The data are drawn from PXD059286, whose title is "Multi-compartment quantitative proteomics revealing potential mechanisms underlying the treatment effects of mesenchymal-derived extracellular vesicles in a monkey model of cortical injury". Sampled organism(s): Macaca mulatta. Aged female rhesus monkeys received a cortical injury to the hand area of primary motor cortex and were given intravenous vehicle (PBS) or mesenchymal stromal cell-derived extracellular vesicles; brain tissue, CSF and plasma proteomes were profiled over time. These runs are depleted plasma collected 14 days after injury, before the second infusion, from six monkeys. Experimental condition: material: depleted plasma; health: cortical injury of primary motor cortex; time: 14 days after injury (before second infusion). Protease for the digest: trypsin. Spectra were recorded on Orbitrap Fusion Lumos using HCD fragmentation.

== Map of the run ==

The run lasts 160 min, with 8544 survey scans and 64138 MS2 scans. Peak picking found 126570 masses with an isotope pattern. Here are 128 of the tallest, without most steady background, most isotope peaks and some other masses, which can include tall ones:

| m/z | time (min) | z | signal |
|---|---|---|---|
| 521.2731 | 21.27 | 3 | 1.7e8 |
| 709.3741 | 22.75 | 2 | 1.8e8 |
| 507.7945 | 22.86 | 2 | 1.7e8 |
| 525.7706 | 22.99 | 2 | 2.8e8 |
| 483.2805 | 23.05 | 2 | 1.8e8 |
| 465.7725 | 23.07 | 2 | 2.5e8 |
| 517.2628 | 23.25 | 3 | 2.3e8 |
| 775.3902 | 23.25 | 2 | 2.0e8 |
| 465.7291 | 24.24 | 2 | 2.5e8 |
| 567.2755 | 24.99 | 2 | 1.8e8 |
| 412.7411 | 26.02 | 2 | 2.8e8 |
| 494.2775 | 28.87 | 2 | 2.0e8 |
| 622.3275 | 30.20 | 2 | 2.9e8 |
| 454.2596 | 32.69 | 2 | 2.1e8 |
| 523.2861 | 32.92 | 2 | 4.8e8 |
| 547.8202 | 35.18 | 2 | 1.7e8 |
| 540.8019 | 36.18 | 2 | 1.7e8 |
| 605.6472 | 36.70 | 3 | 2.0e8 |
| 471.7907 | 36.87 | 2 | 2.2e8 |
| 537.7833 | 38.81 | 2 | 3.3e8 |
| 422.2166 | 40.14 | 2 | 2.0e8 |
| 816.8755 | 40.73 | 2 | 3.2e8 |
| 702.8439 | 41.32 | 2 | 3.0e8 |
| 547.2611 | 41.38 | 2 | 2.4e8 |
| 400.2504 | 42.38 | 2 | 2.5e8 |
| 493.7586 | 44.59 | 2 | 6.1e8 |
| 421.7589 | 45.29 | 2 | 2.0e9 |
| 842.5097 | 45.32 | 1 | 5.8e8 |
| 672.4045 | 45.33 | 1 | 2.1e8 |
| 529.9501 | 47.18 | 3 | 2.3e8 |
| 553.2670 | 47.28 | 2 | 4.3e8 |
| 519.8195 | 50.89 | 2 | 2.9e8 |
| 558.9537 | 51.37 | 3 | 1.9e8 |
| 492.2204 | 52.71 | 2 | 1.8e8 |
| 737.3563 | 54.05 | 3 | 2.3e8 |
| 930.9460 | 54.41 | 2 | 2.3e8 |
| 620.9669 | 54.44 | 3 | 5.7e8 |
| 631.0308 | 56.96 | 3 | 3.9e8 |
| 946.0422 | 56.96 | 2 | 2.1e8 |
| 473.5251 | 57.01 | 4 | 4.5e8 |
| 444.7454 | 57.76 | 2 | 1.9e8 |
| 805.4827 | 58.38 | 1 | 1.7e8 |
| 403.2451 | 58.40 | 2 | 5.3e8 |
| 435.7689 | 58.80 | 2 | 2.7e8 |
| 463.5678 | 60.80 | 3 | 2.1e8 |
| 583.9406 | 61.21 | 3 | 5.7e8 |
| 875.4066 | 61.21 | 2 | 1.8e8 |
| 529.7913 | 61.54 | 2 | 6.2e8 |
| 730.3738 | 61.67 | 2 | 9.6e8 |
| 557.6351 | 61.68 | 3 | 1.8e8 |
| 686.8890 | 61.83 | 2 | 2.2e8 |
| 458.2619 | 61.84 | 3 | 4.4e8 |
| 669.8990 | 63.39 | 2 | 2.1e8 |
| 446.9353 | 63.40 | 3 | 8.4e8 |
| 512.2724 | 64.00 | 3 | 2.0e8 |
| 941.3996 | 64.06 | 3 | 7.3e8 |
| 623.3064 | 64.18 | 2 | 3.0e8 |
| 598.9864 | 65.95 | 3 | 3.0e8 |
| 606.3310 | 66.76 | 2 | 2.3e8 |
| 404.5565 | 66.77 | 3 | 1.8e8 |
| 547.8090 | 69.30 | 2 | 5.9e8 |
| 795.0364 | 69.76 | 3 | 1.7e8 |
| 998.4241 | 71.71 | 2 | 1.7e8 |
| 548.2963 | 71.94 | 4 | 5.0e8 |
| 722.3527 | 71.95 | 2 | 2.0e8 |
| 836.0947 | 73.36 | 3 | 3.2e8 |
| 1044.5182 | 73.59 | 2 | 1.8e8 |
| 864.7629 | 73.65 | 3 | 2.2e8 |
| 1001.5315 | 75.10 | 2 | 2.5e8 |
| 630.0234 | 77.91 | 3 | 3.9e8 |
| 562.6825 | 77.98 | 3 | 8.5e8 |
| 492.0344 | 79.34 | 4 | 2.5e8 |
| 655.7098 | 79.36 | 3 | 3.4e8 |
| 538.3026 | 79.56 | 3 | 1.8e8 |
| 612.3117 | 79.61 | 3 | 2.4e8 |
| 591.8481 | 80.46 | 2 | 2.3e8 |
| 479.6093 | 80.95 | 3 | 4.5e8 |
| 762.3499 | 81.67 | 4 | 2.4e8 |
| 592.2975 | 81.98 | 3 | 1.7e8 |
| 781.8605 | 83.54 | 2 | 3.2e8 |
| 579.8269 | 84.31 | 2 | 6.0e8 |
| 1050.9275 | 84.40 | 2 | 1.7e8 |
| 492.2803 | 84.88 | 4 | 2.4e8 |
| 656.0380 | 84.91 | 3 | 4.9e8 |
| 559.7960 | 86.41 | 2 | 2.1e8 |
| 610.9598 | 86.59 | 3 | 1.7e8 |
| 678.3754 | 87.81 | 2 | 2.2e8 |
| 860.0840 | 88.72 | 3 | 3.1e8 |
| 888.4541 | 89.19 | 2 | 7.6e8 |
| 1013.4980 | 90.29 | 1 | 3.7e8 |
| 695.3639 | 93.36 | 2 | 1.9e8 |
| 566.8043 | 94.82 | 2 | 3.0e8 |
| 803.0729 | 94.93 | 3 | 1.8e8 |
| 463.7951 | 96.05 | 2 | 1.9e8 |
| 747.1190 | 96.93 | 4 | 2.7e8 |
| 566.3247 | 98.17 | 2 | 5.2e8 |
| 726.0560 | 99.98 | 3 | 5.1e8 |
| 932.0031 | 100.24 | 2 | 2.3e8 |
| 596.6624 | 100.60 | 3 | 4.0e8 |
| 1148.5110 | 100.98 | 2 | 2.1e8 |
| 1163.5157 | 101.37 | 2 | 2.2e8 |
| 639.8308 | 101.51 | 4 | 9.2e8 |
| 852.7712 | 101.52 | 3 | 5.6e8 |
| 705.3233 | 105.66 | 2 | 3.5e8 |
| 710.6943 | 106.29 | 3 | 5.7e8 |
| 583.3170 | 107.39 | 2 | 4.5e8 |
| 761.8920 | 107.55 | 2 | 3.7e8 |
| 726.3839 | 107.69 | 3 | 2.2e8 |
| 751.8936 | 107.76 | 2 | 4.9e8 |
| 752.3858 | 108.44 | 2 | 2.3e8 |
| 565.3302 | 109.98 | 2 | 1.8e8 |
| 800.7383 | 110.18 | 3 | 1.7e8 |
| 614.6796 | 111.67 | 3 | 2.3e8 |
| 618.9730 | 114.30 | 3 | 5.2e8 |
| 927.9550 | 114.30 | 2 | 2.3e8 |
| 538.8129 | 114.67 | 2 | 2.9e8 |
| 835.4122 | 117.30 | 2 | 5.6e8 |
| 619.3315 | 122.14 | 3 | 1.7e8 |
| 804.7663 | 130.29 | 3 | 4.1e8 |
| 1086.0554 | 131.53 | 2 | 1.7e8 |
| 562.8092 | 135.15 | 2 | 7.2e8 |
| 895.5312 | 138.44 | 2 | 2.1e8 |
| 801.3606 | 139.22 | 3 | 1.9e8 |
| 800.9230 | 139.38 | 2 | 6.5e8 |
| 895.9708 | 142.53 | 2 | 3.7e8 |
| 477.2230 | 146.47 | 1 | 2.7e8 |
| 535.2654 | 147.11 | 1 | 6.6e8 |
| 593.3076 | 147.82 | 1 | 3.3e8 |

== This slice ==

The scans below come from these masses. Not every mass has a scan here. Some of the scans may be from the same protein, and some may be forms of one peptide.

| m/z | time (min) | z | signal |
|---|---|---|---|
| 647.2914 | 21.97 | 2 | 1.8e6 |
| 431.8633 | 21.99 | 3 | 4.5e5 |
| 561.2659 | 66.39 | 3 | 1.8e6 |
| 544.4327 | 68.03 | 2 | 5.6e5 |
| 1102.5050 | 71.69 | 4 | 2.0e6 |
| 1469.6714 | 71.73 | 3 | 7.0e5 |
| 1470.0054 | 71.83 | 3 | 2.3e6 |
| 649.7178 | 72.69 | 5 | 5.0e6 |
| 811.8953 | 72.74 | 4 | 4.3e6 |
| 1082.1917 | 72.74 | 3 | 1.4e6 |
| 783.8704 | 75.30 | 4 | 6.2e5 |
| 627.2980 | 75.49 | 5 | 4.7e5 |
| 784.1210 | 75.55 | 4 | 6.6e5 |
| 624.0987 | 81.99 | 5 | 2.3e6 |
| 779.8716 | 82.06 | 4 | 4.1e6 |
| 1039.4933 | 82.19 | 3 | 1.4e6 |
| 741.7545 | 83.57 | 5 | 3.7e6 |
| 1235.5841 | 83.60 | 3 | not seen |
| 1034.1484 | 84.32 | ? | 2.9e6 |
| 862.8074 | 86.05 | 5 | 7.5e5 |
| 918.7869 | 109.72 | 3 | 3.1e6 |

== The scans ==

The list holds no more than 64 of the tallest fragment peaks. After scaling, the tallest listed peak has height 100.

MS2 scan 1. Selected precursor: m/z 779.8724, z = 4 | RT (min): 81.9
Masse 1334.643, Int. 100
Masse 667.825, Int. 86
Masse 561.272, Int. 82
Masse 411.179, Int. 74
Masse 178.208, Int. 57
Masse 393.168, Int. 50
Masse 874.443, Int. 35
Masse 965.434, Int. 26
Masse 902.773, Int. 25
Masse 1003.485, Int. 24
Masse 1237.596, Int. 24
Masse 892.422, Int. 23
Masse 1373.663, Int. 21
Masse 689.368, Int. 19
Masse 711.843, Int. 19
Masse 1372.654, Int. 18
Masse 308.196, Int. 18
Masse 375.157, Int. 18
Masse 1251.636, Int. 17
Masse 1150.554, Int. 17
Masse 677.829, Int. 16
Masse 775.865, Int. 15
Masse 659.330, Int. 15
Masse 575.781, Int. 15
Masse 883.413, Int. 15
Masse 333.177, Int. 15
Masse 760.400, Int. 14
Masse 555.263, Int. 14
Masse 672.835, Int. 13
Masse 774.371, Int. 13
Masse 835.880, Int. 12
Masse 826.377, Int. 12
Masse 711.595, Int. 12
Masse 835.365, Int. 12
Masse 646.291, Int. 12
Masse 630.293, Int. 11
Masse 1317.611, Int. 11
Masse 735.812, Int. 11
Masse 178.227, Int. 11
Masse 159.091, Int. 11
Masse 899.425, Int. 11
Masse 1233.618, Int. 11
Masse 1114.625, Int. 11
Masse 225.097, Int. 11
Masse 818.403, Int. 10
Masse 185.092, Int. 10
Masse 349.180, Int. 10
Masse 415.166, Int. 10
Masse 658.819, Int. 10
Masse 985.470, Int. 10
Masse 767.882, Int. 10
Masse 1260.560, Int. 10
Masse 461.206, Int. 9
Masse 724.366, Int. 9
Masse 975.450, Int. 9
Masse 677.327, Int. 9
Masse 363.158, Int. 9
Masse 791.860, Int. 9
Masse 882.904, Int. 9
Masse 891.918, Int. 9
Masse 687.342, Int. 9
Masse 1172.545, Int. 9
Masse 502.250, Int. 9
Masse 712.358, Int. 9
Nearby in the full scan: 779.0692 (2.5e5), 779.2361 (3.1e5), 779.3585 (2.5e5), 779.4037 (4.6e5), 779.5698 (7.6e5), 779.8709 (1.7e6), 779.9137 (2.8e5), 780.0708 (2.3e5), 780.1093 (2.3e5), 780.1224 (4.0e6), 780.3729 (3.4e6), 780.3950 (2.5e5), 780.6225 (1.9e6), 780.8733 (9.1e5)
Candidate peptides:
  WSHPPSC[Carbamidomethyl]IKTDC[Carbamidomethyl]LSLPSFENAKPMGEK, near certain, 99%
Interpreted peaks: 1334.64 y12; 667.83 y12^2; 561.27 y5; 411.18 b3; 393.17 b3-H2O; 874.44 y8; 965.43 b8; 902.77 y24^3; 1003.49 y9; 1237.60 y11; 689.37 y6; 711.84 y25^4 M+1; 1150.55 y10; 575.78 y10^2; 883.41 b15-NH3^2; 333.18 y3; 760.40 y7; 555.26 int. PPSC[Carbamidomethyl]I; 826.38 b14-H2O^2; 711.60 y25^4; 835.37 b14^2; 646.29 b11-H2O^2; 1317.61 y12-NH3; 159.09 imm. W; 225.10 int. SH; 185.09 int. PS; 415.17 int. PMGE; 658.82 y12-H2O^2; 985.47 y9-H2O; 767.88 y14^2; 461.21 int. PSFE; 724.37 y13^2; 975.45 b17-NH3^2; 677.33 y24^4; 791.86 b13^2; 882.90 b15-H2O^2; 891.92 b15^2; 502.25 y9^2

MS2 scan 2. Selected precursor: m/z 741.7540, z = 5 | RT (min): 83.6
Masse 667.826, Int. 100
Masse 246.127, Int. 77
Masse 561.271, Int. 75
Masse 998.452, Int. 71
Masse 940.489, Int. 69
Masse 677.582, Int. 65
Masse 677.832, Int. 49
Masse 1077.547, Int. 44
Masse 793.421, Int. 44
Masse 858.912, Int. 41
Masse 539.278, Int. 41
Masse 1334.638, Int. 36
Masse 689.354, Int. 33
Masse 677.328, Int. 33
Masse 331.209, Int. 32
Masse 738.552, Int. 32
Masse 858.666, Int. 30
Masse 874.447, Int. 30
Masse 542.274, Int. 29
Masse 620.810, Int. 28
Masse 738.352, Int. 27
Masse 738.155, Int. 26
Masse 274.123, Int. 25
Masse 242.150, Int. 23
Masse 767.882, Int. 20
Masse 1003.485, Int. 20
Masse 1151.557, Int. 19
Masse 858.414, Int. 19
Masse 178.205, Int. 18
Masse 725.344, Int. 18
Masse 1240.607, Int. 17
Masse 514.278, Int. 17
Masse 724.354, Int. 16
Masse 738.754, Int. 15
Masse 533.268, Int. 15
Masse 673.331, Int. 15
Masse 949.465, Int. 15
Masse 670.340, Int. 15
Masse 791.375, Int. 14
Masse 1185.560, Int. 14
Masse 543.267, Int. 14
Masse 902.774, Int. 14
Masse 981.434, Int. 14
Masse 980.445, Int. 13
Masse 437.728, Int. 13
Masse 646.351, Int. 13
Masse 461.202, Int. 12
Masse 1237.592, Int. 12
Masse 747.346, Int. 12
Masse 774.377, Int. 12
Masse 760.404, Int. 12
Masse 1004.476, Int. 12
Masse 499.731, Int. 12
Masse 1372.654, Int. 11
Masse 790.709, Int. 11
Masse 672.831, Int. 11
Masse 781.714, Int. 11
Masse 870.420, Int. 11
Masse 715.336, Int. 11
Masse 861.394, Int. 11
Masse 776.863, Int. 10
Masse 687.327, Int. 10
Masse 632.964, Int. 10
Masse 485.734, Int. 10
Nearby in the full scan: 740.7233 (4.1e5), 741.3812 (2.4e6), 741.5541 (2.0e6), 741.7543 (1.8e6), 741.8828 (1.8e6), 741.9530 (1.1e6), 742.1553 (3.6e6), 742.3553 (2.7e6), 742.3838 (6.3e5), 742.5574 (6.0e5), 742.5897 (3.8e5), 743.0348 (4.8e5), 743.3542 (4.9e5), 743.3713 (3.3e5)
Candidate peptides:
  C[Carbamidomethyl]LGEKWSHPPSC[Carbamidomethyl]IKTDC[Carbamidomethyl]LSLPSFENAKPMGEK at M+1, very likely, 90%
Interpreted peaks: 667.83 y12^2; 246.13 a2; 561.27 y5; 998.45 b8; 1334.64 y12; 738.55 precursor-NH3^5 M+2; 874.45 y8; 738.35 precursor-NH3^5 M+1; 738.16 precursor-NH3^5; 274.12 b2; 767.88 y14^2; 1003.49 y9; 738.75 precursor-NH3^5 M+3; 1185.56 b20^2; 902.77 y24^3; 981.43 b8-NH3; 980.45 b8-H2O; 437.73 y8^2; 461.20 int. PSFE; 1237.59 y11; 760.40 y7; 499.73 b8^2; 790.71 b20^3; 870.42 y23^3; 861.39 b7; 776.86 b13^2; 632.96 b16^3

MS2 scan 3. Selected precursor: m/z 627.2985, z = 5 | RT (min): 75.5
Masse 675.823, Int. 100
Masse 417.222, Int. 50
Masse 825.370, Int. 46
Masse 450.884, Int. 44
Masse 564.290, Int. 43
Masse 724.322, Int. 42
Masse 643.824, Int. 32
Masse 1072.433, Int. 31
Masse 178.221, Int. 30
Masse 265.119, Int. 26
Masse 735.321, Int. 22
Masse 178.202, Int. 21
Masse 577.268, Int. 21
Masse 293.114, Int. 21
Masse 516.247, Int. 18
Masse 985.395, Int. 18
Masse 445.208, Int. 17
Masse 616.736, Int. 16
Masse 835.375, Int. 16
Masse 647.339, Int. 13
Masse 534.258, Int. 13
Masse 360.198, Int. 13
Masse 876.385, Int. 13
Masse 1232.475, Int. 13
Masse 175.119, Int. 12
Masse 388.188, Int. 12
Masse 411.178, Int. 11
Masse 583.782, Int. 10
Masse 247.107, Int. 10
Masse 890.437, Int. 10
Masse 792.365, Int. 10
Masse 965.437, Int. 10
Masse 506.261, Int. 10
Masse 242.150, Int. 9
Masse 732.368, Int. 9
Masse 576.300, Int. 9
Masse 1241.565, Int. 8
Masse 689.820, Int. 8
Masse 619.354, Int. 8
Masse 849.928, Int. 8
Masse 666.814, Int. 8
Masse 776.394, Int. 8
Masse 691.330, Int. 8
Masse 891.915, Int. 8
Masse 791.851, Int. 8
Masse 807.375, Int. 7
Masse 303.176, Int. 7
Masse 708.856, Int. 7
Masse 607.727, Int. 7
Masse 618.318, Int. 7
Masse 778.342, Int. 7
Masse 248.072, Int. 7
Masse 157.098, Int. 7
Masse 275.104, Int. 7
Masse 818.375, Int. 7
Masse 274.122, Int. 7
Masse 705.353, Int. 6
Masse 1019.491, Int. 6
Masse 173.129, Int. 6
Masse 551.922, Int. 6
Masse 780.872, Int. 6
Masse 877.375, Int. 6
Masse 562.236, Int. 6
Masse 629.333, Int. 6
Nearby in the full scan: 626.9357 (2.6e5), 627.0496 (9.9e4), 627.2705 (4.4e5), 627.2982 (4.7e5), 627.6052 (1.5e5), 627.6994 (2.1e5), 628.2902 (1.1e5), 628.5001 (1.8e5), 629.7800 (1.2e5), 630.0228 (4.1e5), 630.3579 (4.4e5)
Relative to scan 1, the neutral mass is about 16.00 Da heavier. Shared peaks include scan 1's b3, b8, b13^2, b14^2 and b15^2. Moved by the same mass: scan 1's y5 to 577.27, y6 to 705.35, y7 to 776.39, y8 to 890.44, y9 to 1019.49.
Candidate peptides:
  WSHPPSC[Carbamidomethyl]IKTDC[Carbamidomethyl]LSLPSFENAKPM[Oxidation]GEK, near certain, 99%
Interpreted peaks: 675.82 y12^2; 450.88 y12^3; 643.82 y12-CH4SO^2; 735.32 b12^2; 577.27 y5; 835.38 b14^2; 411.18 b3; 583.78 y10^2; 890.44 y8; 965.44 b8; 732.37 y13^2; 666.81 y12-H2O^2; 776.39 y7; 891.92 b15^2; 791.85 b13^2; 274.12 b2; 705.35 y6; 1019.49 y9
Looks chimeric with: EYLGAIC[Carbamidomethyl]SC[Carbamidomethyl]TC[Carbamidomethyl]FGGQR, 3+, precursor 626.94. Ions: 175.12 y1; 293.11 b2; 303.18 y2; 360.20 y3; 417.22 y4; 534.26 b5; 564.29 y5; 647.34 b6; 724.32 y6; 807.38 b7; 825.37 y7; 985.40 y8; 1072.43 y9

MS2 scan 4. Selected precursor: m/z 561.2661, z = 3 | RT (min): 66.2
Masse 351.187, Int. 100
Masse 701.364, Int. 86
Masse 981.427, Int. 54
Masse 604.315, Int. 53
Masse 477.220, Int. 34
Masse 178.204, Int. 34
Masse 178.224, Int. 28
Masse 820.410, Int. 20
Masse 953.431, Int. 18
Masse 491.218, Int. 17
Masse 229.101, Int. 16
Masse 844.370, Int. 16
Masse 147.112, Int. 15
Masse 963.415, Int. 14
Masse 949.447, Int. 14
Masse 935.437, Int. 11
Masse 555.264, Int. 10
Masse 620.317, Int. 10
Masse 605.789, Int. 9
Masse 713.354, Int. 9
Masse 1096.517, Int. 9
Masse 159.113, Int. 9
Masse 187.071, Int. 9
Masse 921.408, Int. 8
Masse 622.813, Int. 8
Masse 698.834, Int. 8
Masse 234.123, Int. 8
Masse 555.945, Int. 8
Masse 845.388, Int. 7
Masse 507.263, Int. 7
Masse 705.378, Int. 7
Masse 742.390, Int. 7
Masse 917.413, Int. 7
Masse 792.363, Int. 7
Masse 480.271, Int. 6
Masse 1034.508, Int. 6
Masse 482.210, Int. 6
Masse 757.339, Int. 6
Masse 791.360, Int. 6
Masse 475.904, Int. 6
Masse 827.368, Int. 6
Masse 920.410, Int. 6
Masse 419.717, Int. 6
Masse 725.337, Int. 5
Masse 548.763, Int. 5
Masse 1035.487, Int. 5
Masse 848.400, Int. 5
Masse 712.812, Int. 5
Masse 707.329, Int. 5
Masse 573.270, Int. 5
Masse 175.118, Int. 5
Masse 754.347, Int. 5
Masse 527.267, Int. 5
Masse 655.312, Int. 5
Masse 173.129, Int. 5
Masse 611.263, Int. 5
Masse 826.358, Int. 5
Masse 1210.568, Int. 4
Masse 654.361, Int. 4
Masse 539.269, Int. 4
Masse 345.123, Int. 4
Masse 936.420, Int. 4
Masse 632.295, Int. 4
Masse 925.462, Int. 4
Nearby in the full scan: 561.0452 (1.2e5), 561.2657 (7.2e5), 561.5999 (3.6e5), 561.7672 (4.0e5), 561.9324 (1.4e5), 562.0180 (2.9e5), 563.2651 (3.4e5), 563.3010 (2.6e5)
Candidate peptides:
  C[Pyro-carbamidomethyl]LGEKWSHPPSC[Carbamidomethyl]IK, likely, 75%
Interpreted peaks: 351.19 y6^2; 701.36 y6; 981.43 b8; 604.32 y5; 820.41 y7-H2O; 953.43 a8; 491.22 b8^2; 229.10 a2; 844.37 b7; 147.11 y1; 963.42 b8-H2O; 555.26 precursor-H2O^3; 620.32 y10^2; 713.35 y12^2; 187.07 int. GE; 507.26 y4; 482.21 b8-H2O^2; 757.34 b6; 475.90 y12^3; 419.72 y7^2; 826.36 b7-H2O; 345.12 int. PSC[Carbamidomethyl]; 925.46 y8

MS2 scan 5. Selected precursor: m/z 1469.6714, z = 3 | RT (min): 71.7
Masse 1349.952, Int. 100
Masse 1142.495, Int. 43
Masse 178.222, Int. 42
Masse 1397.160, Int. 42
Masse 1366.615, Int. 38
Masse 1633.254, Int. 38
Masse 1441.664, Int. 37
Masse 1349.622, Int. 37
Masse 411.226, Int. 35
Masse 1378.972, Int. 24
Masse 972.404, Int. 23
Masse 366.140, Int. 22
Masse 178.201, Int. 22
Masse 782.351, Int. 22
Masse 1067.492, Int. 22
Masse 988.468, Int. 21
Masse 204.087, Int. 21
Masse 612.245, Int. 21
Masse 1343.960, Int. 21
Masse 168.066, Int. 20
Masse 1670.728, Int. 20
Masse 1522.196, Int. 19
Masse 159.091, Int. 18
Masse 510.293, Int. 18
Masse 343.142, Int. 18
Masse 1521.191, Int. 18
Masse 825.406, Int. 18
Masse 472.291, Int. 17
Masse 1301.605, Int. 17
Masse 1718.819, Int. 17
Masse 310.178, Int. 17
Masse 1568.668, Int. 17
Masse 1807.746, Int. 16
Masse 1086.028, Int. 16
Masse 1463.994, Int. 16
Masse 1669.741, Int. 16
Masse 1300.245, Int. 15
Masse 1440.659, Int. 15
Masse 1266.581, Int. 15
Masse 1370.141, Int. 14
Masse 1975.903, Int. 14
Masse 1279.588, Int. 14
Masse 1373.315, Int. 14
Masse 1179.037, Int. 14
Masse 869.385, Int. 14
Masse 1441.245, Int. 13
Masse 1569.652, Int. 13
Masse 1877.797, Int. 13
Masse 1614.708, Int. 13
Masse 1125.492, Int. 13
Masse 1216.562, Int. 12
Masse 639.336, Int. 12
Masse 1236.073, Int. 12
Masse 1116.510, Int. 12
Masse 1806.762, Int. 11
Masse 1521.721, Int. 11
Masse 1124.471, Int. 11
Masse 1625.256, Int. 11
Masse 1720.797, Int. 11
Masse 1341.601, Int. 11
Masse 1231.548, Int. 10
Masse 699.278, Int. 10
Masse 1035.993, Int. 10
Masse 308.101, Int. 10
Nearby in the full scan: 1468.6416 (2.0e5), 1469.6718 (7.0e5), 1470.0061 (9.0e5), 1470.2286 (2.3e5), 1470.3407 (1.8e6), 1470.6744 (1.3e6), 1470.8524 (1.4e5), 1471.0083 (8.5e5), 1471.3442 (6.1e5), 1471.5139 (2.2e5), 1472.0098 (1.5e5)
Candidate peptides:
  WSSPPQC[Carbamidomethyl]EGLPC[Carbamidomethyl]KSPPEISHGVVAHTSDSYQYGEEVTYK, very likely, 90%
Interpreted peaks: 1349.95 y36^3 M+1; 1142.50 b10; 1397.16 y25^2; 1366.62 y11; 1633.25 y29^2; 1349.62 y36^3; 411.23 y3; 972.40 b8; 988.47 y8; 612.25 int. PPQC[Carbamidomethyl]E; 159.09 imm. W; 510.29 y4; 343.14 b3-H2O; 1521.19 b28^2; 825.41 y7; 310.18 y2; 1568.67 y13; 1463.99 precursor-NH3^3; 1669.74 y14; 1440.66 y26^2; 1279.59 y10; 1179.04 y21^2; 1877.80 y16; 1614.71 b14; 639.34 y5; 1116.51 y9; 1806.76 y15; 1124.47 b10-H2O

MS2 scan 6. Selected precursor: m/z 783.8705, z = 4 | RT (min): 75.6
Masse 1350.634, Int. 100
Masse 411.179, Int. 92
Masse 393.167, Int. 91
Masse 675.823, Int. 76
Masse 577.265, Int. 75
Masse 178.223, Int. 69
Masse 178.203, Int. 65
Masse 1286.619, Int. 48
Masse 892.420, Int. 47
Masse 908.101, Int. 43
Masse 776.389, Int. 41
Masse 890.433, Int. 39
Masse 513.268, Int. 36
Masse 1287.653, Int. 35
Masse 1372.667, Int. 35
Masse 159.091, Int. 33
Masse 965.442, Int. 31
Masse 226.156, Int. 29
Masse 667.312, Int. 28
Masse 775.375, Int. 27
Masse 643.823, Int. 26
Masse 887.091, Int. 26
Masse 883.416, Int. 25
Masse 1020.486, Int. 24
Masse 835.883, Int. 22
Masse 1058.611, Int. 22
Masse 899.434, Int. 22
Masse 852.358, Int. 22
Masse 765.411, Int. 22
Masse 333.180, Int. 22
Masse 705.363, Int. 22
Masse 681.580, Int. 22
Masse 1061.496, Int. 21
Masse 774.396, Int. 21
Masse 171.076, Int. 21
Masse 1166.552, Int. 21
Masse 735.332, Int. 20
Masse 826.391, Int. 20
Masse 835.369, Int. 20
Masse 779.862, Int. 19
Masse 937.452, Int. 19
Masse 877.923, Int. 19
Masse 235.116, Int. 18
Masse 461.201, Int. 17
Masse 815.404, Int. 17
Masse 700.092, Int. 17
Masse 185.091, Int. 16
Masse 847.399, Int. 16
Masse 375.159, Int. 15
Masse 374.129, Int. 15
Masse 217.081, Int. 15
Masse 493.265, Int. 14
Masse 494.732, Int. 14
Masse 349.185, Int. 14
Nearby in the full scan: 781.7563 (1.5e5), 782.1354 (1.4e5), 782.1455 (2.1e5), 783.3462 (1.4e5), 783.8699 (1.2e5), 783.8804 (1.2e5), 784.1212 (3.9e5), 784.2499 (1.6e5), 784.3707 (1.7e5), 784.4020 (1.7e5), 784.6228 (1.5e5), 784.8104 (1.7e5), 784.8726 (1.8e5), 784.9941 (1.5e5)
Same neutral mass as scan 3, at another charge and at about the same time. Recurring here: scan 3's b8, b12^2, b14^2, y5, y6, y7, y8 and y12^2.
Candidate peptides:
  WSHPPSC[Carbamidomethyl]IKTDC[Carbamidomethyl]LSLPSFENAKPM[Oxidation]GEK, near certain, 99%
Interpreted peaks: 1350.63 y12; 411.18 b3; 393.17 b3-H2O; 675.82 y12^2; 577.27 y5; 908.10 y24^3; 776.39 y7; 890.43 y8; 513.27 y5-CH4SO; 159.09 imm. W; 965.44 b8; 226.16 int. KP; 667.31 y12-NH3^2; 643.82 y12-CH4SO^2; 883.42 b15-NH3^2; 1020.49 y18^2; 852.36 b7; 333.18 y3; 705.36 y6; 1166.55 y10; 735.33 b12^2; 835.37 b14^2; 461.20 int. PSFE; 185.09 int. PS; 217.08 int. TD

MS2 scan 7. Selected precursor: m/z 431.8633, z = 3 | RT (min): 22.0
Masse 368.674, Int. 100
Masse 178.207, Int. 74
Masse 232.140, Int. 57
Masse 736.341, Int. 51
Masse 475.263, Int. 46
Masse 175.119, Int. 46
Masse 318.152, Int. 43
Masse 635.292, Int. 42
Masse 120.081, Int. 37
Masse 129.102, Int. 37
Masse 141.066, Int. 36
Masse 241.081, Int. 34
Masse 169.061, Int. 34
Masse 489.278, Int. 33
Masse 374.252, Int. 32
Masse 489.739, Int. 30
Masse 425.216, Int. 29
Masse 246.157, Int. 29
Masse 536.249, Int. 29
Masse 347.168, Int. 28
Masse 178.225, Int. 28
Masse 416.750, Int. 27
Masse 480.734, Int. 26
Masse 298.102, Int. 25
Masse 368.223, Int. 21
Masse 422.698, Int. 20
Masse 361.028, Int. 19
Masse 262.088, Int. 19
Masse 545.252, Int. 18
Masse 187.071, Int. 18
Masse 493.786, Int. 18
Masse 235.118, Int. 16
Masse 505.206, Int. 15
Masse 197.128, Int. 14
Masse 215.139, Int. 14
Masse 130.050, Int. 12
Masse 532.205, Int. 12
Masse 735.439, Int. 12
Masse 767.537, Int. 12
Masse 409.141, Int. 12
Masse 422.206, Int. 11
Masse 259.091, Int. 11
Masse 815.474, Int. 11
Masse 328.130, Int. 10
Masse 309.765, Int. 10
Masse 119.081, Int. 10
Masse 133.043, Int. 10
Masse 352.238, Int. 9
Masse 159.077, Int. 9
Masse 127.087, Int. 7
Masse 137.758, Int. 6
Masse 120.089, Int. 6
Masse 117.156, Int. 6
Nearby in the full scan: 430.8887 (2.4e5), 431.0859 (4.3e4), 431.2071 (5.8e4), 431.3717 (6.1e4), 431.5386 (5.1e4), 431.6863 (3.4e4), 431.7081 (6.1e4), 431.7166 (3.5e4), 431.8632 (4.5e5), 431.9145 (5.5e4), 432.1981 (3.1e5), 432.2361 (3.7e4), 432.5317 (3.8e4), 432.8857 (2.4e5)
Candidate peptides:
  EGEEITC[Carbamidomethyl]KDGR, near certain, 99%
Interpreted peaks: 368.67 y6^2; 232.14 y2; 736.34 y6; 475.26 y4; 175.12 y1; 318.15 y5^2; 635.29 y5; 241.08 int. EE-H2O; 169.06 b2-H2O; 489.74 y8^2; 425.22 y7^2; 347.17 y3; 480.73 y8-H2O^2; 298.10 b3-H2O; 262.09 int. TC[Carbamidomethyl]; 545.25 y9-H2O^2; 187.07 b2; 505.21 int. TC[Carbamidomethyl]KD; 197.13 int. IT-H2O; 215.14 int. IT; 259.09 int. EE; 133.04 imm. C(cam); 159.08 a2

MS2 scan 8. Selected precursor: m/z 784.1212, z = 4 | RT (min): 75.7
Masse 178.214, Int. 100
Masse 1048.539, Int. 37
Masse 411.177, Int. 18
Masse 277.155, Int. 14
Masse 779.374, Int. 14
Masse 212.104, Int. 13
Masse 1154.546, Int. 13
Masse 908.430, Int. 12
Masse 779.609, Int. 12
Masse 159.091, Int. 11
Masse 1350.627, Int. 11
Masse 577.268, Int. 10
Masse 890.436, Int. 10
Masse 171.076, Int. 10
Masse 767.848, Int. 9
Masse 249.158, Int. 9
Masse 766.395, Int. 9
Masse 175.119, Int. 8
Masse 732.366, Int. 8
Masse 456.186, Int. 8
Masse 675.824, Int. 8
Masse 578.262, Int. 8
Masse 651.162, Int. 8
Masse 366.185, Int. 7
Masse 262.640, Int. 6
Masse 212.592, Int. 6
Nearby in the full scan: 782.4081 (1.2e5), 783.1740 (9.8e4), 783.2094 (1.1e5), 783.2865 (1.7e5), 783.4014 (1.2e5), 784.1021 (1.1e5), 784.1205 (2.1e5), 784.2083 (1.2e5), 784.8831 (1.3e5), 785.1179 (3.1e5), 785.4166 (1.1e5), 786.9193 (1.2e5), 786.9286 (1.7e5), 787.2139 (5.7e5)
Candidate peptides:
  WSHPPSC[Carbamidomethyl]IKTDC[Carbamidomethyl]LSLPSFENAKPM[Oxidation]GEK at M+1, toss-up, 55%
Interpreted peaks: 411.18 b3; 779.37 precursor-H2O^4; 779.61 precursor-NH3^4; 159.09 imm. W; 1350.63 y12; 577.27 y5; 890.44 y8; 732.37 y13^2; 675.82 y12^2

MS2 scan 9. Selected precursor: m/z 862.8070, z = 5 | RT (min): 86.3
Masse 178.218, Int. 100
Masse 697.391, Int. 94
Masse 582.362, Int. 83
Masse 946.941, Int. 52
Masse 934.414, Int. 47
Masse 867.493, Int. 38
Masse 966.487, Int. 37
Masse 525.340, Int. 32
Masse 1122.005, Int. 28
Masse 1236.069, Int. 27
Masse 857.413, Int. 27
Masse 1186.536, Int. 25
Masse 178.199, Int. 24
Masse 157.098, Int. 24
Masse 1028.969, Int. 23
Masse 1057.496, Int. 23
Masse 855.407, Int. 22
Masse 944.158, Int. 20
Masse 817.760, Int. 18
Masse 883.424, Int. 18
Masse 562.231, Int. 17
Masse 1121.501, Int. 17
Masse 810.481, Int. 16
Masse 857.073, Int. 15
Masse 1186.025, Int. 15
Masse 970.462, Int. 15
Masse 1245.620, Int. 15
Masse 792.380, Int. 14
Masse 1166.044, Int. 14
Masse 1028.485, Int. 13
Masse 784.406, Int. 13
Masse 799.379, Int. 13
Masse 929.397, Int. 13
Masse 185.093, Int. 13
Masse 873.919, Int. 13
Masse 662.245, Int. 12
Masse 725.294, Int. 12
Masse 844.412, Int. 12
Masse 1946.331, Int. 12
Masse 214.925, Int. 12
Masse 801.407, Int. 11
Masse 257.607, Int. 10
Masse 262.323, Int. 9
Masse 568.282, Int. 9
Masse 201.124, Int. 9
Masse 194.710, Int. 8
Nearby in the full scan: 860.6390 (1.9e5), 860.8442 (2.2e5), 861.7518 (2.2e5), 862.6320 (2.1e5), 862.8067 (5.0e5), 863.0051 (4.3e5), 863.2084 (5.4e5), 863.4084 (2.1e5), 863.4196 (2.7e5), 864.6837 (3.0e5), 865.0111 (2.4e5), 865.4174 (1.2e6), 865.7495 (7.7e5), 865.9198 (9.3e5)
Candidate peptides:
  SPPEISHGVVAHTSDSYQYGEEVTYKC[Carbamidomethyl]SEGFGIDGPPIAK at M+1, very likely, 90%
Interpreted peaks: 697.39 y7; 582.36 y6; 946.94 b18^2; 867.49 y9; 525.34 y5; 1122.01 b21^2 M+1; 1186.54 b22^2 M+1; 157.10 a2; 1121.50 b21^2; 810.48 y8; 1186.03 b22^2; 792.38 b16-H2O^2; 1028.49 b19^2; 185.09 b2; 873.92 b17-H2O^2; 201.12 y2-NH3

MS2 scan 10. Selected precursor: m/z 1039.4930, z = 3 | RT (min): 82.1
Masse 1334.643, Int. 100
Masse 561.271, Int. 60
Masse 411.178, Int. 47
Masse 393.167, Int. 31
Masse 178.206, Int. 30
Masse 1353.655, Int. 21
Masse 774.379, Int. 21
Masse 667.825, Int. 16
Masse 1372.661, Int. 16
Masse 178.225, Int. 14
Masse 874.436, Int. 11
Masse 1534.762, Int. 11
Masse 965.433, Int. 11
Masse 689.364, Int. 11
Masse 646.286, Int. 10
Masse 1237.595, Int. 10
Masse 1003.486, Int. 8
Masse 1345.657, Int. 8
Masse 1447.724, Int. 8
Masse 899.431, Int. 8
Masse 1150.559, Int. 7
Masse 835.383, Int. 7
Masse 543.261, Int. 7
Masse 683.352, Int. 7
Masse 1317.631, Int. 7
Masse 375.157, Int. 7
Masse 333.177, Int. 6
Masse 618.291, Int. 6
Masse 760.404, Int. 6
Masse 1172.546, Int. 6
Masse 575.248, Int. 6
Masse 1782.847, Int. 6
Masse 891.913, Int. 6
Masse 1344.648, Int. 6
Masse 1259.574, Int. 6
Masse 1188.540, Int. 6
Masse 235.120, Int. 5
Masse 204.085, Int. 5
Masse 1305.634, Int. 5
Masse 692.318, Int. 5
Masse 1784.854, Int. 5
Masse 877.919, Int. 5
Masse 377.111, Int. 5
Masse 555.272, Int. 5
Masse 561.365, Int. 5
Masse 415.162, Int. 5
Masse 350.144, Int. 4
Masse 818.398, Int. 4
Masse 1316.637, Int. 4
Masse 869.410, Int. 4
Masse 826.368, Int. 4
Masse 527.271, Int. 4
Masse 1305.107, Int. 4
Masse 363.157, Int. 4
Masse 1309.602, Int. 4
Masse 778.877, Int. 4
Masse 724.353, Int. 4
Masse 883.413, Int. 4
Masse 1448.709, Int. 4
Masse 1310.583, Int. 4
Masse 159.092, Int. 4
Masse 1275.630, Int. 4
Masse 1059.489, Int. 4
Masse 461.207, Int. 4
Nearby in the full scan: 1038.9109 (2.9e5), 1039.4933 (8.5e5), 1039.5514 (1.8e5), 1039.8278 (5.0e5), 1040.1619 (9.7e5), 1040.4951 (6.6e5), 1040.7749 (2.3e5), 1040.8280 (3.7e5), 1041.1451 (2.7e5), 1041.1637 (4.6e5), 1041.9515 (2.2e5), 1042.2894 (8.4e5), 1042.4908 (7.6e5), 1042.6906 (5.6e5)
Same neutral mass as scan 1, at another charge and at about the same time. The peaks in common include that scan's y6, y7, y8, y9, y10, y11, y12 and y12^2.
Candidate peptides:
  WSHPPSC[Carbamidomethyl]IKTDC[Carbamidomethyl]LSLPSFENAKPMGEK, near certain, 99%
Interpreted peaks: 1334.64 y12; 561.27 y5; 411.18 b3; 393.17 b3-H2O; 1353.66 y24^2; 667.83 y12^2; 874.44 y8; 1534.76 y14; 965.43 b8; 689.36 y6; 646.29 int. PSFENA; 1237.60 y11; 1003.49 y9; 1447.72 y13; 1150.56 y10; 835.38 b14^2; 543.26 y5-H2O; 683.35 int. PPSC[Carbamidomethyl]IK; 1317.63 y12-NH3; 333.18 y3; 760.40 y7; 575.25 int. PSFEN; 1782.85 b15; 891.91 b15^2; 1344.65 y24-H2O^2; 235.12 int. HP; 692.32 b6; 377.11 int. TDC[Carbamidomethyl]; 415.16 int. PMGE; 1316.64 y12-H2O; 826.37 b14-H2O^2; 1309.60 b11; 883.41 b15-NH3^2; 159.09 imm. W; 461.21 int. PSFE

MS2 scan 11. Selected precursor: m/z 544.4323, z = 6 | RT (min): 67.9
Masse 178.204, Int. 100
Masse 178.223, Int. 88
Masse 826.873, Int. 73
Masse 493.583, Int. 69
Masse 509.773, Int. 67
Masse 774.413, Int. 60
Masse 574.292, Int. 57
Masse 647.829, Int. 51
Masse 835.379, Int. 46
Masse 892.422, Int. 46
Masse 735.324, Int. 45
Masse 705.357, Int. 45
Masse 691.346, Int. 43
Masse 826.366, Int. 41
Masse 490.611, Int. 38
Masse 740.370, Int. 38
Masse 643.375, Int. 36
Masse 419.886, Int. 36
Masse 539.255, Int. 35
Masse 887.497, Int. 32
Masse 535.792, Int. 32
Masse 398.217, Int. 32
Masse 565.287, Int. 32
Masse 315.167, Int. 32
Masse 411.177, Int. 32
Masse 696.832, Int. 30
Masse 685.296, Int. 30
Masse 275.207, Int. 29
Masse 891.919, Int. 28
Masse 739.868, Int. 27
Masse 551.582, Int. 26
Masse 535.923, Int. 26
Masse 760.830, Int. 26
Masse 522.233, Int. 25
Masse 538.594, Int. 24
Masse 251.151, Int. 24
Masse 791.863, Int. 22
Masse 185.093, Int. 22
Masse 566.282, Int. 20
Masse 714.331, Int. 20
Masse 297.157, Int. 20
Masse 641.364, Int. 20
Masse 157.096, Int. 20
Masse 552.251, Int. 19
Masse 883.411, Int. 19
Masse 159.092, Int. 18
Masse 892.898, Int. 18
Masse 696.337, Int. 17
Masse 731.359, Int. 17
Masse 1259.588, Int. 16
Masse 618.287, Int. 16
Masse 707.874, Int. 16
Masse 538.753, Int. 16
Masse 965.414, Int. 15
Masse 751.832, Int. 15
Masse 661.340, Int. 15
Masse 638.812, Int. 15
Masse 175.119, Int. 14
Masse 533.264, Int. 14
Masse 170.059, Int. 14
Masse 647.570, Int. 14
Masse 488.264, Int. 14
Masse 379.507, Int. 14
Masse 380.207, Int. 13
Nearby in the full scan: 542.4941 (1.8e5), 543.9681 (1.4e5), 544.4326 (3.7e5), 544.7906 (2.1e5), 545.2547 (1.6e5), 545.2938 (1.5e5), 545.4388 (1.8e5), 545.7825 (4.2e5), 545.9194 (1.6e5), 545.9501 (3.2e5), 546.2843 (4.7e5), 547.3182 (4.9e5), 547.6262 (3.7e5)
Candidate peptides:
  WSHPPSC[Carbamidomethyl]IKTDC[Carbamidomethyl]LSLPSFENAKPM[Oxidation]GEKK at M+1, likely, 80%
  WSHPPSC[Carbamidomethyl]IKTDC[Carbamidomethyl]LSLPSFENAKP[Oxidation]MGEKK at M+1, long shot, 5%
The doubt is over which residue is modified.
Interpreted peaks (top candidate): 826.87 b14-NH3^2; 493.58 y13^3; 509.77 y9^2; 574.29 y10^2; 647.83 y11^2; 835.38 b14^2; 892.42 b15^2 M+1; 735.32 b12^2; 705.36 y6; 691.35 y12^2; 826.37 b14-H2O^2; 740.37 y13^2 M+1; 539.26 b9-NH3^2 M+1; 565.29 y10-H2O^2; 315.17 int. GEK; 411.18 b3; 275.21 y2; 891.92 b15^2; 739.87 y13^2; 791.86 b13^2; 185.09 int. PS; 297.16 int. GEK-H2O; 641.36 y6-CH4SO; 157.10 int. PS-CO; 883.41 b15-NH3^2; 159.09 imm. W; 731.36 y13-NH3^2; 707.87 y13-CH4SO^2; 538.75 b9-NH3^2; 638.81 y11-H2O^2

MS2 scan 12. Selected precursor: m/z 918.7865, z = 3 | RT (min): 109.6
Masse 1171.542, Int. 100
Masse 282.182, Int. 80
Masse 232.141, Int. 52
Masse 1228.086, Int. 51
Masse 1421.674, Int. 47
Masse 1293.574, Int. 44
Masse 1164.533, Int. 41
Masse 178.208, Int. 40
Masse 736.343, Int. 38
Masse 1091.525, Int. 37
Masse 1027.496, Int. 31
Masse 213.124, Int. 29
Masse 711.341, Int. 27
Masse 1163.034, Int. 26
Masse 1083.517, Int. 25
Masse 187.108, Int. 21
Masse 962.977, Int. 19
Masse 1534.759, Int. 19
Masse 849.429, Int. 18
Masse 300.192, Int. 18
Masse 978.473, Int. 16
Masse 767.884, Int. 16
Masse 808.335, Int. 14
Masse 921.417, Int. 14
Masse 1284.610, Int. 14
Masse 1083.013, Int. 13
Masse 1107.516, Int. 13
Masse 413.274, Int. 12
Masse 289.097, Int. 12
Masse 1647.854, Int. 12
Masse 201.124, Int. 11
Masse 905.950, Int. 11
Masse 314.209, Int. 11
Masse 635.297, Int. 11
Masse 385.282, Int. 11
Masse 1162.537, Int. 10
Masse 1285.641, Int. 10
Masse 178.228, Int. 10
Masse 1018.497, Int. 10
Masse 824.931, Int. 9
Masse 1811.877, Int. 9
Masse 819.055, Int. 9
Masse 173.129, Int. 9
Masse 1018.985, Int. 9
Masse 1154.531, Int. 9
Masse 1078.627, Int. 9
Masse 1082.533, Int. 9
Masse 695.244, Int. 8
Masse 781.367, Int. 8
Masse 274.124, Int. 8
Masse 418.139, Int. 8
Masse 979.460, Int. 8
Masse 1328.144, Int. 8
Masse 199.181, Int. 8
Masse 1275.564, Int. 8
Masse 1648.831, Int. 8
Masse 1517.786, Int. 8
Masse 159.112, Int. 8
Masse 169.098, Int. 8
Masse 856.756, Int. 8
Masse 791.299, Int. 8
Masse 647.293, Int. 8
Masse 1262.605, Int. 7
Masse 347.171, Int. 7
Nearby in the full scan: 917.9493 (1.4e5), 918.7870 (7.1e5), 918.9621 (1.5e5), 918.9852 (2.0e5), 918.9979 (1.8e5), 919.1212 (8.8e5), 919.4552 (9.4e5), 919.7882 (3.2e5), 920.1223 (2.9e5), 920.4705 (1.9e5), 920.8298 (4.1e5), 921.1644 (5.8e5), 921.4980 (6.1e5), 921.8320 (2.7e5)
Relative to scan 7, the neutral mass is about 1460.77 Da heavier. Shared peaks include scan 7's y2, y3, y5 and y6. Moved by the same mass: scan 7's b2 to 1647.85 (b14 here).
Candidate peptides:
  VSLLC[Carbamidomethyl]QENYLIKEGEEITC[Carbamidomethyl]KDGR, near certain, 99%
Interpreted peaks: 1171.54 y19^2; 282.18 b3-H2O; 232.14 y2; 1228.09 y20^2; 1421.67 y12; 1293.57 y11; 1164.53 y10; 736.34 y6; 1091.53 y18^2; 1027.50 y17^2; 711.34 y12^2; 1163.03 y19-NH3^2; 1083.52 y18-NH3^2 M+1; 187.11 b2; 962.98 y16^2; 1534.76 y13; 849.43 y7; 300.19 b3; 978.47 y8; 767.88 y13^2; 1083.01 y18-NH3^2; 1107.52 b9; 413.27 b4; 289.10 int. C[Carbamidomethyl]Q; 1647.85 b14; 201.12 int. SL; 905.95 y15^2; 314.21 int. SLL; 635.30 y5; 385.28 a4; 1162.54 y19-H2O^2; 1018.50 y17-H2O^2; 819.06 y20^3; 173.13 int. SL-CO; 1018.99 y17-NH3^2; 1082.53 y18-H2O^2; 274.12 int. LC[Carbamidomethyl]; 418.14 int. C[Carbamidomethyl]QE; 1328.14 y22^2; 1275.56 y11-H2O; 159.11 a2; 169.10 b2-H2O; 856.76 y21^3; 647.29 y11^2; 347.17 y3

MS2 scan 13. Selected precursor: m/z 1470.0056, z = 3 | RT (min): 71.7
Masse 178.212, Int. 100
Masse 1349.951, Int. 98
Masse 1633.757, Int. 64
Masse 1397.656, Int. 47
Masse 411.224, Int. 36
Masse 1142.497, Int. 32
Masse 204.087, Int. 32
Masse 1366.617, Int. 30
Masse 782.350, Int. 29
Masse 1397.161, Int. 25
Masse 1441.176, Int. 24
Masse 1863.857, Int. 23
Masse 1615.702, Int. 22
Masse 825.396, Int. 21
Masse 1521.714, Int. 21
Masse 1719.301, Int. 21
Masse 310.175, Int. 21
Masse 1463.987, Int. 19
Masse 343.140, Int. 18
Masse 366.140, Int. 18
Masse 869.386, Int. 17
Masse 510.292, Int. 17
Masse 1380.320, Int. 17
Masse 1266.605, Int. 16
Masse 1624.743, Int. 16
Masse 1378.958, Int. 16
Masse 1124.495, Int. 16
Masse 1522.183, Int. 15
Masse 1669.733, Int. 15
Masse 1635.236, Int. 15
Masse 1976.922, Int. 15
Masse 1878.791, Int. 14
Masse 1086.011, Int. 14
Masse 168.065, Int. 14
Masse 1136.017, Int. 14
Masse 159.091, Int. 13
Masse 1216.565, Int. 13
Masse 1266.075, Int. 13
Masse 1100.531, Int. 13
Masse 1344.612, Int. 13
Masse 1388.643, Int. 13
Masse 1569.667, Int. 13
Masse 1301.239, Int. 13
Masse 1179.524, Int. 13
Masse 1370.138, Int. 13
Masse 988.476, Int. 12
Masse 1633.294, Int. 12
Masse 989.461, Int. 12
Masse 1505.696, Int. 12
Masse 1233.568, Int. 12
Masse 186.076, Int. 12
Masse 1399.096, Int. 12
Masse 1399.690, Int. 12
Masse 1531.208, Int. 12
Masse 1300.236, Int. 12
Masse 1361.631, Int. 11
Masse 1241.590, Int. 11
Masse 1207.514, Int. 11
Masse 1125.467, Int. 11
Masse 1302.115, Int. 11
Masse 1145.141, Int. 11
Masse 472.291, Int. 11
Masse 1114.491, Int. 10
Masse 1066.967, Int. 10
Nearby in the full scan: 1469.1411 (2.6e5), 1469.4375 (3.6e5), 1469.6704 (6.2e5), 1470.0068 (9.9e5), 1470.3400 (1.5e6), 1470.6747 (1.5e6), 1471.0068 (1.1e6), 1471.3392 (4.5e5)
Against scan 5, the neutral mass is about 1.00 Da heavier. The peaks in common include that scan's b10, y2, y3, y4, y7 and y8. Shifted by that mass, divided by the ion's charge: scan 5's y13 to 1569.67, y16 to 1878.79, y21^2 to 1179.52, y25^2 to 1397.66, y26^2 to 1441.18.
Candidate peptides:
  WSSPPQC[Carbamidomethyl]EGLPC[Carbamidomethyl]KSPPEISHGVVAHTSDSYQ[Deamidated]YGEEVTYK, toss-up, 55%
  WSSPPQC[Carbamidomethyl]EGLPC[Carbamidomethyl]KSPPEISHGVVAHTSDSYQYGEEVTYK at M+1, long shot, 30%
A deamidated peptide is hard to tell from a heavier isotope of the unmodified one.
Interpreted peaks (top candidate): 1349.95 y36^3; 1633.76 y29^2; 1397.66 y25^2; 411.22 y3; 1142.50 b10; 1441.18 y26^2; 825.40 y7; 310.18 y2; 1463.99 precursor-H2O^3; 343.14 b3-H2O; 510.29 y4; 1624.74 y29-H2O^2; 1378.96 y37^3; 1124.50 b10-H2O; 1878.79 y16; 1136.02 y20^2; 159.09 imm. W; 1388.64 y25-H2O^2; 1569.67 y13; 1179.52 y21^2; 988.48 y8; 1125.47 b10-NH3

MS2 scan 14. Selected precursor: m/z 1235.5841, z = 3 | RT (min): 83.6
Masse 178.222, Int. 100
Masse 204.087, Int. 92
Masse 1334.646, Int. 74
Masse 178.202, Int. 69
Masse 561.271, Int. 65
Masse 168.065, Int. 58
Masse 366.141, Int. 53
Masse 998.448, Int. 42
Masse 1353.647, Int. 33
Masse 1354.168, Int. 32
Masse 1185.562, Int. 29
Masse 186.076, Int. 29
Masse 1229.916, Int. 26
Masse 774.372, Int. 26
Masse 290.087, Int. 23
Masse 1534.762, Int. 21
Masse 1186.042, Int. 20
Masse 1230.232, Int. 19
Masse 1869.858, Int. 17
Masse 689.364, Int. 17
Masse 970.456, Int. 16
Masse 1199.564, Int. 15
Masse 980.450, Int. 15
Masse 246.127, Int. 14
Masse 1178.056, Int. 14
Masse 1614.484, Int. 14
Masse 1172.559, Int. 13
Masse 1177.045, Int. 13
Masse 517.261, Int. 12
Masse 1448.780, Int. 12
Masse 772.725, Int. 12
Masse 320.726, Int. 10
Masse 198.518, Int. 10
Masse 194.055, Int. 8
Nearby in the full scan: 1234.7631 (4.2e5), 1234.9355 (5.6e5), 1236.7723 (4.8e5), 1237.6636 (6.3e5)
Candidate peptides:
  C[Carbamidomethyl]LGEKWSHPPSC[Carbamidomethyl]IKTDC[Carbamidomethyl]LSLPSFENAKPMGEK at M+1, toss-up, 60%
Interpreted peaks: 1334.65 y12; 561.27 y5; 998.45 b8; 1353.65 y24^2; 1185.56 b20^2; 774.37 b6; 1534.76 y14; 689.36 y6; 970.46 a8; 980.45 b8-H2O; 246.13 a2; 1177.05 b20-NH3^2

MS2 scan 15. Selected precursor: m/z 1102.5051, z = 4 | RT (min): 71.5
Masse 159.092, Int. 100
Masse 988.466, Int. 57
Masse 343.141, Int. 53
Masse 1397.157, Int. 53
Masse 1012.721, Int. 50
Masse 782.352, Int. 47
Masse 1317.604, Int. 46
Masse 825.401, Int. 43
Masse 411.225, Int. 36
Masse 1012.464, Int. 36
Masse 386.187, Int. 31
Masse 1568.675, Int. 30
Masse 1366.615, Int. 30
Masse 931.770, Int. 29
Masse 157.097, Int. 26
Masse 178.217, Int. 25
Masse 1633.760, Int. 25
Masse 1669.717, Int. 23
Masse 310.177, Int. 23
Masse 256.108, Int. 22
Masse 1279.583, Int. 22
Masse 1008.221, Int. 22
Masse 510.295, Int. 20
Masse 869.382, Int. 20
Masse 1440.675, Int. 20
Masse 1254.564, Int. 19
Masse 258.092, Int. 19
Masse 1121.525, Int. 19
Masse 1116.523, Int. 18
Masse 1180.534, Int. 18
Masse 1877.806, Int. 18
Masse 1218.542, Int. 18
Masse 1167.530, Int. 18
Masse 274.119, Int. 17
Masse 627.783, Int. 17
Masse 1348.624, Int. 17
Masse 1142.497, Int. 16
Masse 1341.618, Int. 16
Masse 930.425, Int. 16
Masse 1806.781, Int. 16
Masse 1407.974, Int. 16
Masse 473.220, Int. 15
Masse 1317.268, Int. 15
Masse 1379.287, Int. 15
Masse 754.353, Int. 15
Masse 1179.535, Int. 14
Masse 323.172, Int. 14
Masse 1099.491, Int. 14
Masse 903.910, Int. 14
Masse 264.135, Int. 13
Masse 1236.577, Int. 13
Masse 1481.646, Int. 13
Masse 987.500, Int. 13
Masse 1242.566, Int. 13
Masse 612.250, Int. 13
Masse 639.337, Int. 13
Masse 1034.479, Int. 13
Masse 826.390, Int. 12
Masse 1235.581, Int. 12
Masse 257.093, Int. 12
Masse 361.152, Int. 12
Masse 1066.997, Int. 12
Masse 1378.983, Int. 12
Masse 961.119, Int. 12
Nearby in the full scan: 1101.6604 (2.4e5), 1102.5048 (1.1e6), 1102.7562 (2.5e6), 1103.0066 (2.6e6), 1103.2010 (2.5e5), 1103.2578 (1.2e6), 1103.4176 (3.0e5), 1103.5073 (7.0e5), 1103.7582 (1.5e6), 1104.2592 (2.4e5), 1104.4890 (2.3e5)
The same neutral mass as scan 5, in a different charge state and at about the same time. Recurring here: that scan's y10, y11, y13, y14, y15, y16, y25^2 and y26^2.
Candidate peptides:
  WSSPPQC[Carbamidomethyl]EGLPC[Carbamidomethyl]KSPPEISHGVVAHTSDSYQYGEEVTYK, near certain, 99%
Interpreted peaks: 159.09 imm. W; 988.47 y8; 343.14 b3-H2O; 1397.16 y25^2; 1317.60 y35^3 M+1; 825.40 y7; 411.23 y3; 386.19 int. PC[Carbamidomethyl]K; 1568.68 y13; 1366.62 y11; 931.77 y25^3; 157.10 int. GV; 1669.72 y14; 310.18 y2; 256.11 b2-H2O; 1279.58 y10; 510.30 y4; 1440.68 y26^2; 258.09 int. PC[Carbamidomethyl]; 1116.52 y9; 1877.81 y16; 274.12 b2; 1348.62 y24^2; 1142.50 b10; 1806.78 y15; 473.22 int. PC[Carbamidomethyl]KS; 1317.27 y35^3; 323.17 int. PPQ; 1099.49 y9-NH3; 1481.65 y12; 612.25 int. PPQC[Carbamidomethyl]E; 639.34 y5; 1235.58 y22^2; 361.15 b3; 1067.00 y19^2

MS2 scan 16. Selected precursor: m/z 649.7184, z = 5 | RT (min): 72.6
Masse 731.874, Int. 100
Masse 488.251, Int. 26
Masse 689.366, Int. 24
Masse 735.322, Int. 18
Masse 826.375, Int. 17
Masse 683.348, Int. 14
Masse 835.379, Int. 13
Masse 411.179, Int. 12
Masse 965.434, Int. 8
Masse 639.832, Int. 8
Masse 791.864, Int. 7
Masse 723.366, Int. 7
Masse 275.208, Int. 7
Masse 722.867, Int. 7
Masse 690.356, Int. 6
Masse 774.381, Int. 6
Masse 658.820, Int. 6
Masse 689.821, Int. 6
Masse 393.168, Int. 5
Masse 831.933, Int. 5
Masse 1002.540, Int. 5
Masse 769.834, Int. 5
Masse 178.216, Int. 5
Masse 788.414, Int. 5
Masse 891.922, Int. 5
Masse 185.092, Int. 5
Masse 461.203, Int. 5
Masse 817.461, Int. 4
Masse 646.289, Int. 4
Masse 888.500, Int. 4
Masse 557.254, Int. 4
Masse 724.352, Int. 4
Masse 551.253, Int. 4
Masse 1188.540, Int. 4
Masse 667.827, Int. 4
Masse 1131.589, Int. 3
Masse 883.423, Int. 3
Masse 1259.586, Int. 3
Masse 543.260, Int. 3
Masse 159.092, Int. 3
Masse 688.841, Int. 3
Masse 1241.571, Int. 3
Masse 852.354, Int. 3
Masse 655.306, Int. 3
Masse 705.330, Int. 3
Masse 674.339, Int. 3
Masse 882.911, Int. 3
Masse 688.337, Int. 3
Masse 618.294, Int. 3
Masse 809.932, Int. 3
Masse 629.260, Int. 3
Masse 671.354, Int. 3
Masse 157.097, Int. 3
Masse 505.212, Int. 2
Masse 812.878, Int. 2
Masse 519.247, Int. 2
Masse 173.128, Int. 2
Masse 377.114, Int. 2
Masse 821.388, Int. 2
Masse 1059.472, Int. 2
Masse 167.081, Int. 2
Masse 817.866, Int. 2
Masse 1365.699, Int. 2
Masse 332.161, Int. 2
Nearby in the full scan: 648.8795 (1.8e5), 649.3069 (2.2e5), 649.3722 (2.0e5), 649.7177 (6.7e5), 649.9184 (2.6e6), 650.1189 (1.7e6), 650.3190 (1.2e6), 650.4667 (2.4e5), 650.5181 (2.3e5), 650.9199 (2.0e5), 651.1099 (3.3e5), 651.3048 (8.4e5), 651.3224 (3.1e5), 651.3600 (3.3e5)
Compared with scan 1, this peptide measures about 128.10 Da heavier. Recurring here: that scan's b3, b8, b13^2, b14^2 and b15^2. Shifted by that mass: scan 1's y5 to 689.37 (y6 here), y6 to 817.46 (y7 here), y7 to 888.50 (y8 here), y8 to 1002.54 (y9 here), y9 to 1131.59 (y10 here).
Candidate peptides:
  WSHPPSC[Carbamidomethyl]IKTDC[Carbamidomethyl]LSLPSFENAKPMGEKK, near certain, 99%
Interpreted peaks: 731.87 y13^2; 488.25 y13^3; 689.37 y6; 735.32 b12^2; 826.38 b14-H2O^2; 683.35 y12^2; 835.38 b14^2; 411.18 b3; 965.43 b8; 639.83 y11^2; 791.86 b13^2; 723.37 y13-NH3^2; 275.21 y2; 722.87 y13-H2O^2; 393.17 b3-H2O; 831.93 y15^2; 1002.54 y9; 788.41 y14^2; 891.92 b15^2; 185.09 int. PS; 461.20 int. PSFE; 817.46 y7; 646.29 int. PSFENA; 888.50 y8; 557.25 b14^3; 1131.59 y10; 543.26 int. PMGEK; 159.09 imm. W; 852.35 b7; 655.31 b11^2; 705.33 b18^3; 674.34 y12-H2O^2; 882.91 b15-H2O^2; 671.35 y6-H2O; 157.10 int. PS-CO; 505.21 int. KTDC[Carbamidomethyl]; 377.11 int. TDC[Carbamidomethyl]; 167.08 int. PS-H2O; 1365.70 y12; 332.16 int. PSF

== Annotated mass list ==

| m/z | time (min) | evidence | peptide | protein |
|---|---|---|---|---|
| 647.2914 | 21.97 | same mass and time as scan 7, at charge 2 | EGEEITC[Carbamidomethyl]KDGR | CFH |
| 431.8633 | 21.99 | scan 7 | EGEEITC[Carbamidomethyl]KDGR | CFH |
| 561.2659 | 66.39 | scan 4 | C[Pyro-carbamidomethyl]LGEKWSHPPSC[Carbamidomethyl]IK (uncertain) | CFH, if the peptide is right |
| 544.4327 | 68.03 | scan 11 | WSHPPSC[Carbamidomethyl]IKTDC[Carbamidomethyl]LSLPSFENAKPM[Oxidation]GEKK at M+1 (site uncertain) | CFH |
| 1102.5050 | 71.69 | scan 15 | WSSPPQC[Carbamidomethyl]EGLPC[Carbamidomethyl]KSPPEISHGVVAHTSDSYQYGEEVTYK | CFH |
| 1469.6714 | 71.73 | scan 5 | WSSPPQC[Carbamidomethyl]EGLPC[Carbamidomethyl]KSPPEISHGVVAHTSDSYQYGEEVTYK | CFH |
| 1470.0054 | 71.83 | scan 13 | WSSPPQC[Carbamidomethyl]EGLPC[Carbamidomethyl]KSPPEISHGVVAHTSDSYQ[Deamidated]YGEEVTYK (uncertain) | CFH |
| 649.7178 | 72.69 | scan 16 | WSHPPSC[Carbamidomethyl]IKTDC[Carbamidomethyl]LSLPSFENAKPMGEKK | CFH |
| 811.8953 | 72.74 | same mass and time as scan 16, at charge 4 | WSHPPSC[Carbamidomethyl]IKTDC[Carbamidomethyl]LSLPSFENAKPMGEKK | CFH |
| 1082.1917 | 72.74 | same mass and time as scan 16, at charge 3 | WSHPPSC[Carbamidomethyl]IKTDC[Carbamidomethyl]LSLPSFENAKPMGEKK | CFH |
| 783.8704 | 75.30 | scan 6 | WSHPPSC[Carbamidomethyl]IKTDC[Carbamidomethyl]LSLPSFENAKPM[Oxidation]GEK | CFH |
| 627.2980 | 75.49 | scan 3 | WSHPPSC[Carbamidomethyl]IKTDC[Carbamidomethyl]LSLPSFENAKPM[Oxidation]GEK | CFH |
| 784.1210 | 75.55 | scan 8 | WSHPPSC[Carbamidomethyl]IKTDC[Carbamidomethyl]LSLPSFENAKPM[Oxidation]GEK at M+1 (uncertain) | CFH, if the peptide is right |
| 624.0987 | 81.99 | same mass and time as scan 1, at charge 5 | WSHPPSC[Carbamidomethyl]IKTDC[Carbamidomethyl]LSLPSFENAKPMGEK | CFH |
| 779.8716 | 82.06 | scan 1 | WSHPPSC[Carbamidomethyl]IKTDC[Carbamidomethyl]LSLPSFENAKPMGEK | CFH |
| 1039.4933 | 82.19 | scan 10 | WSHPPSC[Carbamidomethyl]IKTDC[Carbamidomethyl]LSLPSFENAKPMGEK | CFH |
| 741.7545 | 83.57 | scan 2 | C[Carbamidomethyl]LGEKWSHPPSC[Carbamidomethyl]IKTDC[Carbamidomethyl]LSLPSFENAKPMGEK at M+1 | CFH |
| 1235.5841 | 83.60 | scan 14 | C[Carbamidomethyl]LGEKWSHPPSC[Carbamidomethyl]IKTDC[Carbamidomethyl]LSLPSFENAKPMGEK at M+1 (uncertain) | CFH, if the peptide is right |
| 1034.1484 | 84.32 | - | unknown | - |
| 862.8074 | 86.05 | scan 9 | SPPEISHGVVAHTSDSYQYGEEVTYKC[Carbamidomethyl]SEGFGIDGPPIAK at M+1 | CFH |
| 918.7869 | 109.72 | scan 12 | VSLLC[Carbamidomethyl]QENYLIKEGEEITC[Carbamidomethyl]KDGR | CFH |

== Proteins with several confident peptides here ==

- Scans 1, 2, 3, 5, 6, 7, 9, 10, 11, 12, 13, 15 and 16: 7 peptides of Complement factor H (CFH, H9H3P6). These scans cover residues 835-857 and 920-1005 of its 1235 residues. Scans 4, 8 and 14 may belong here too.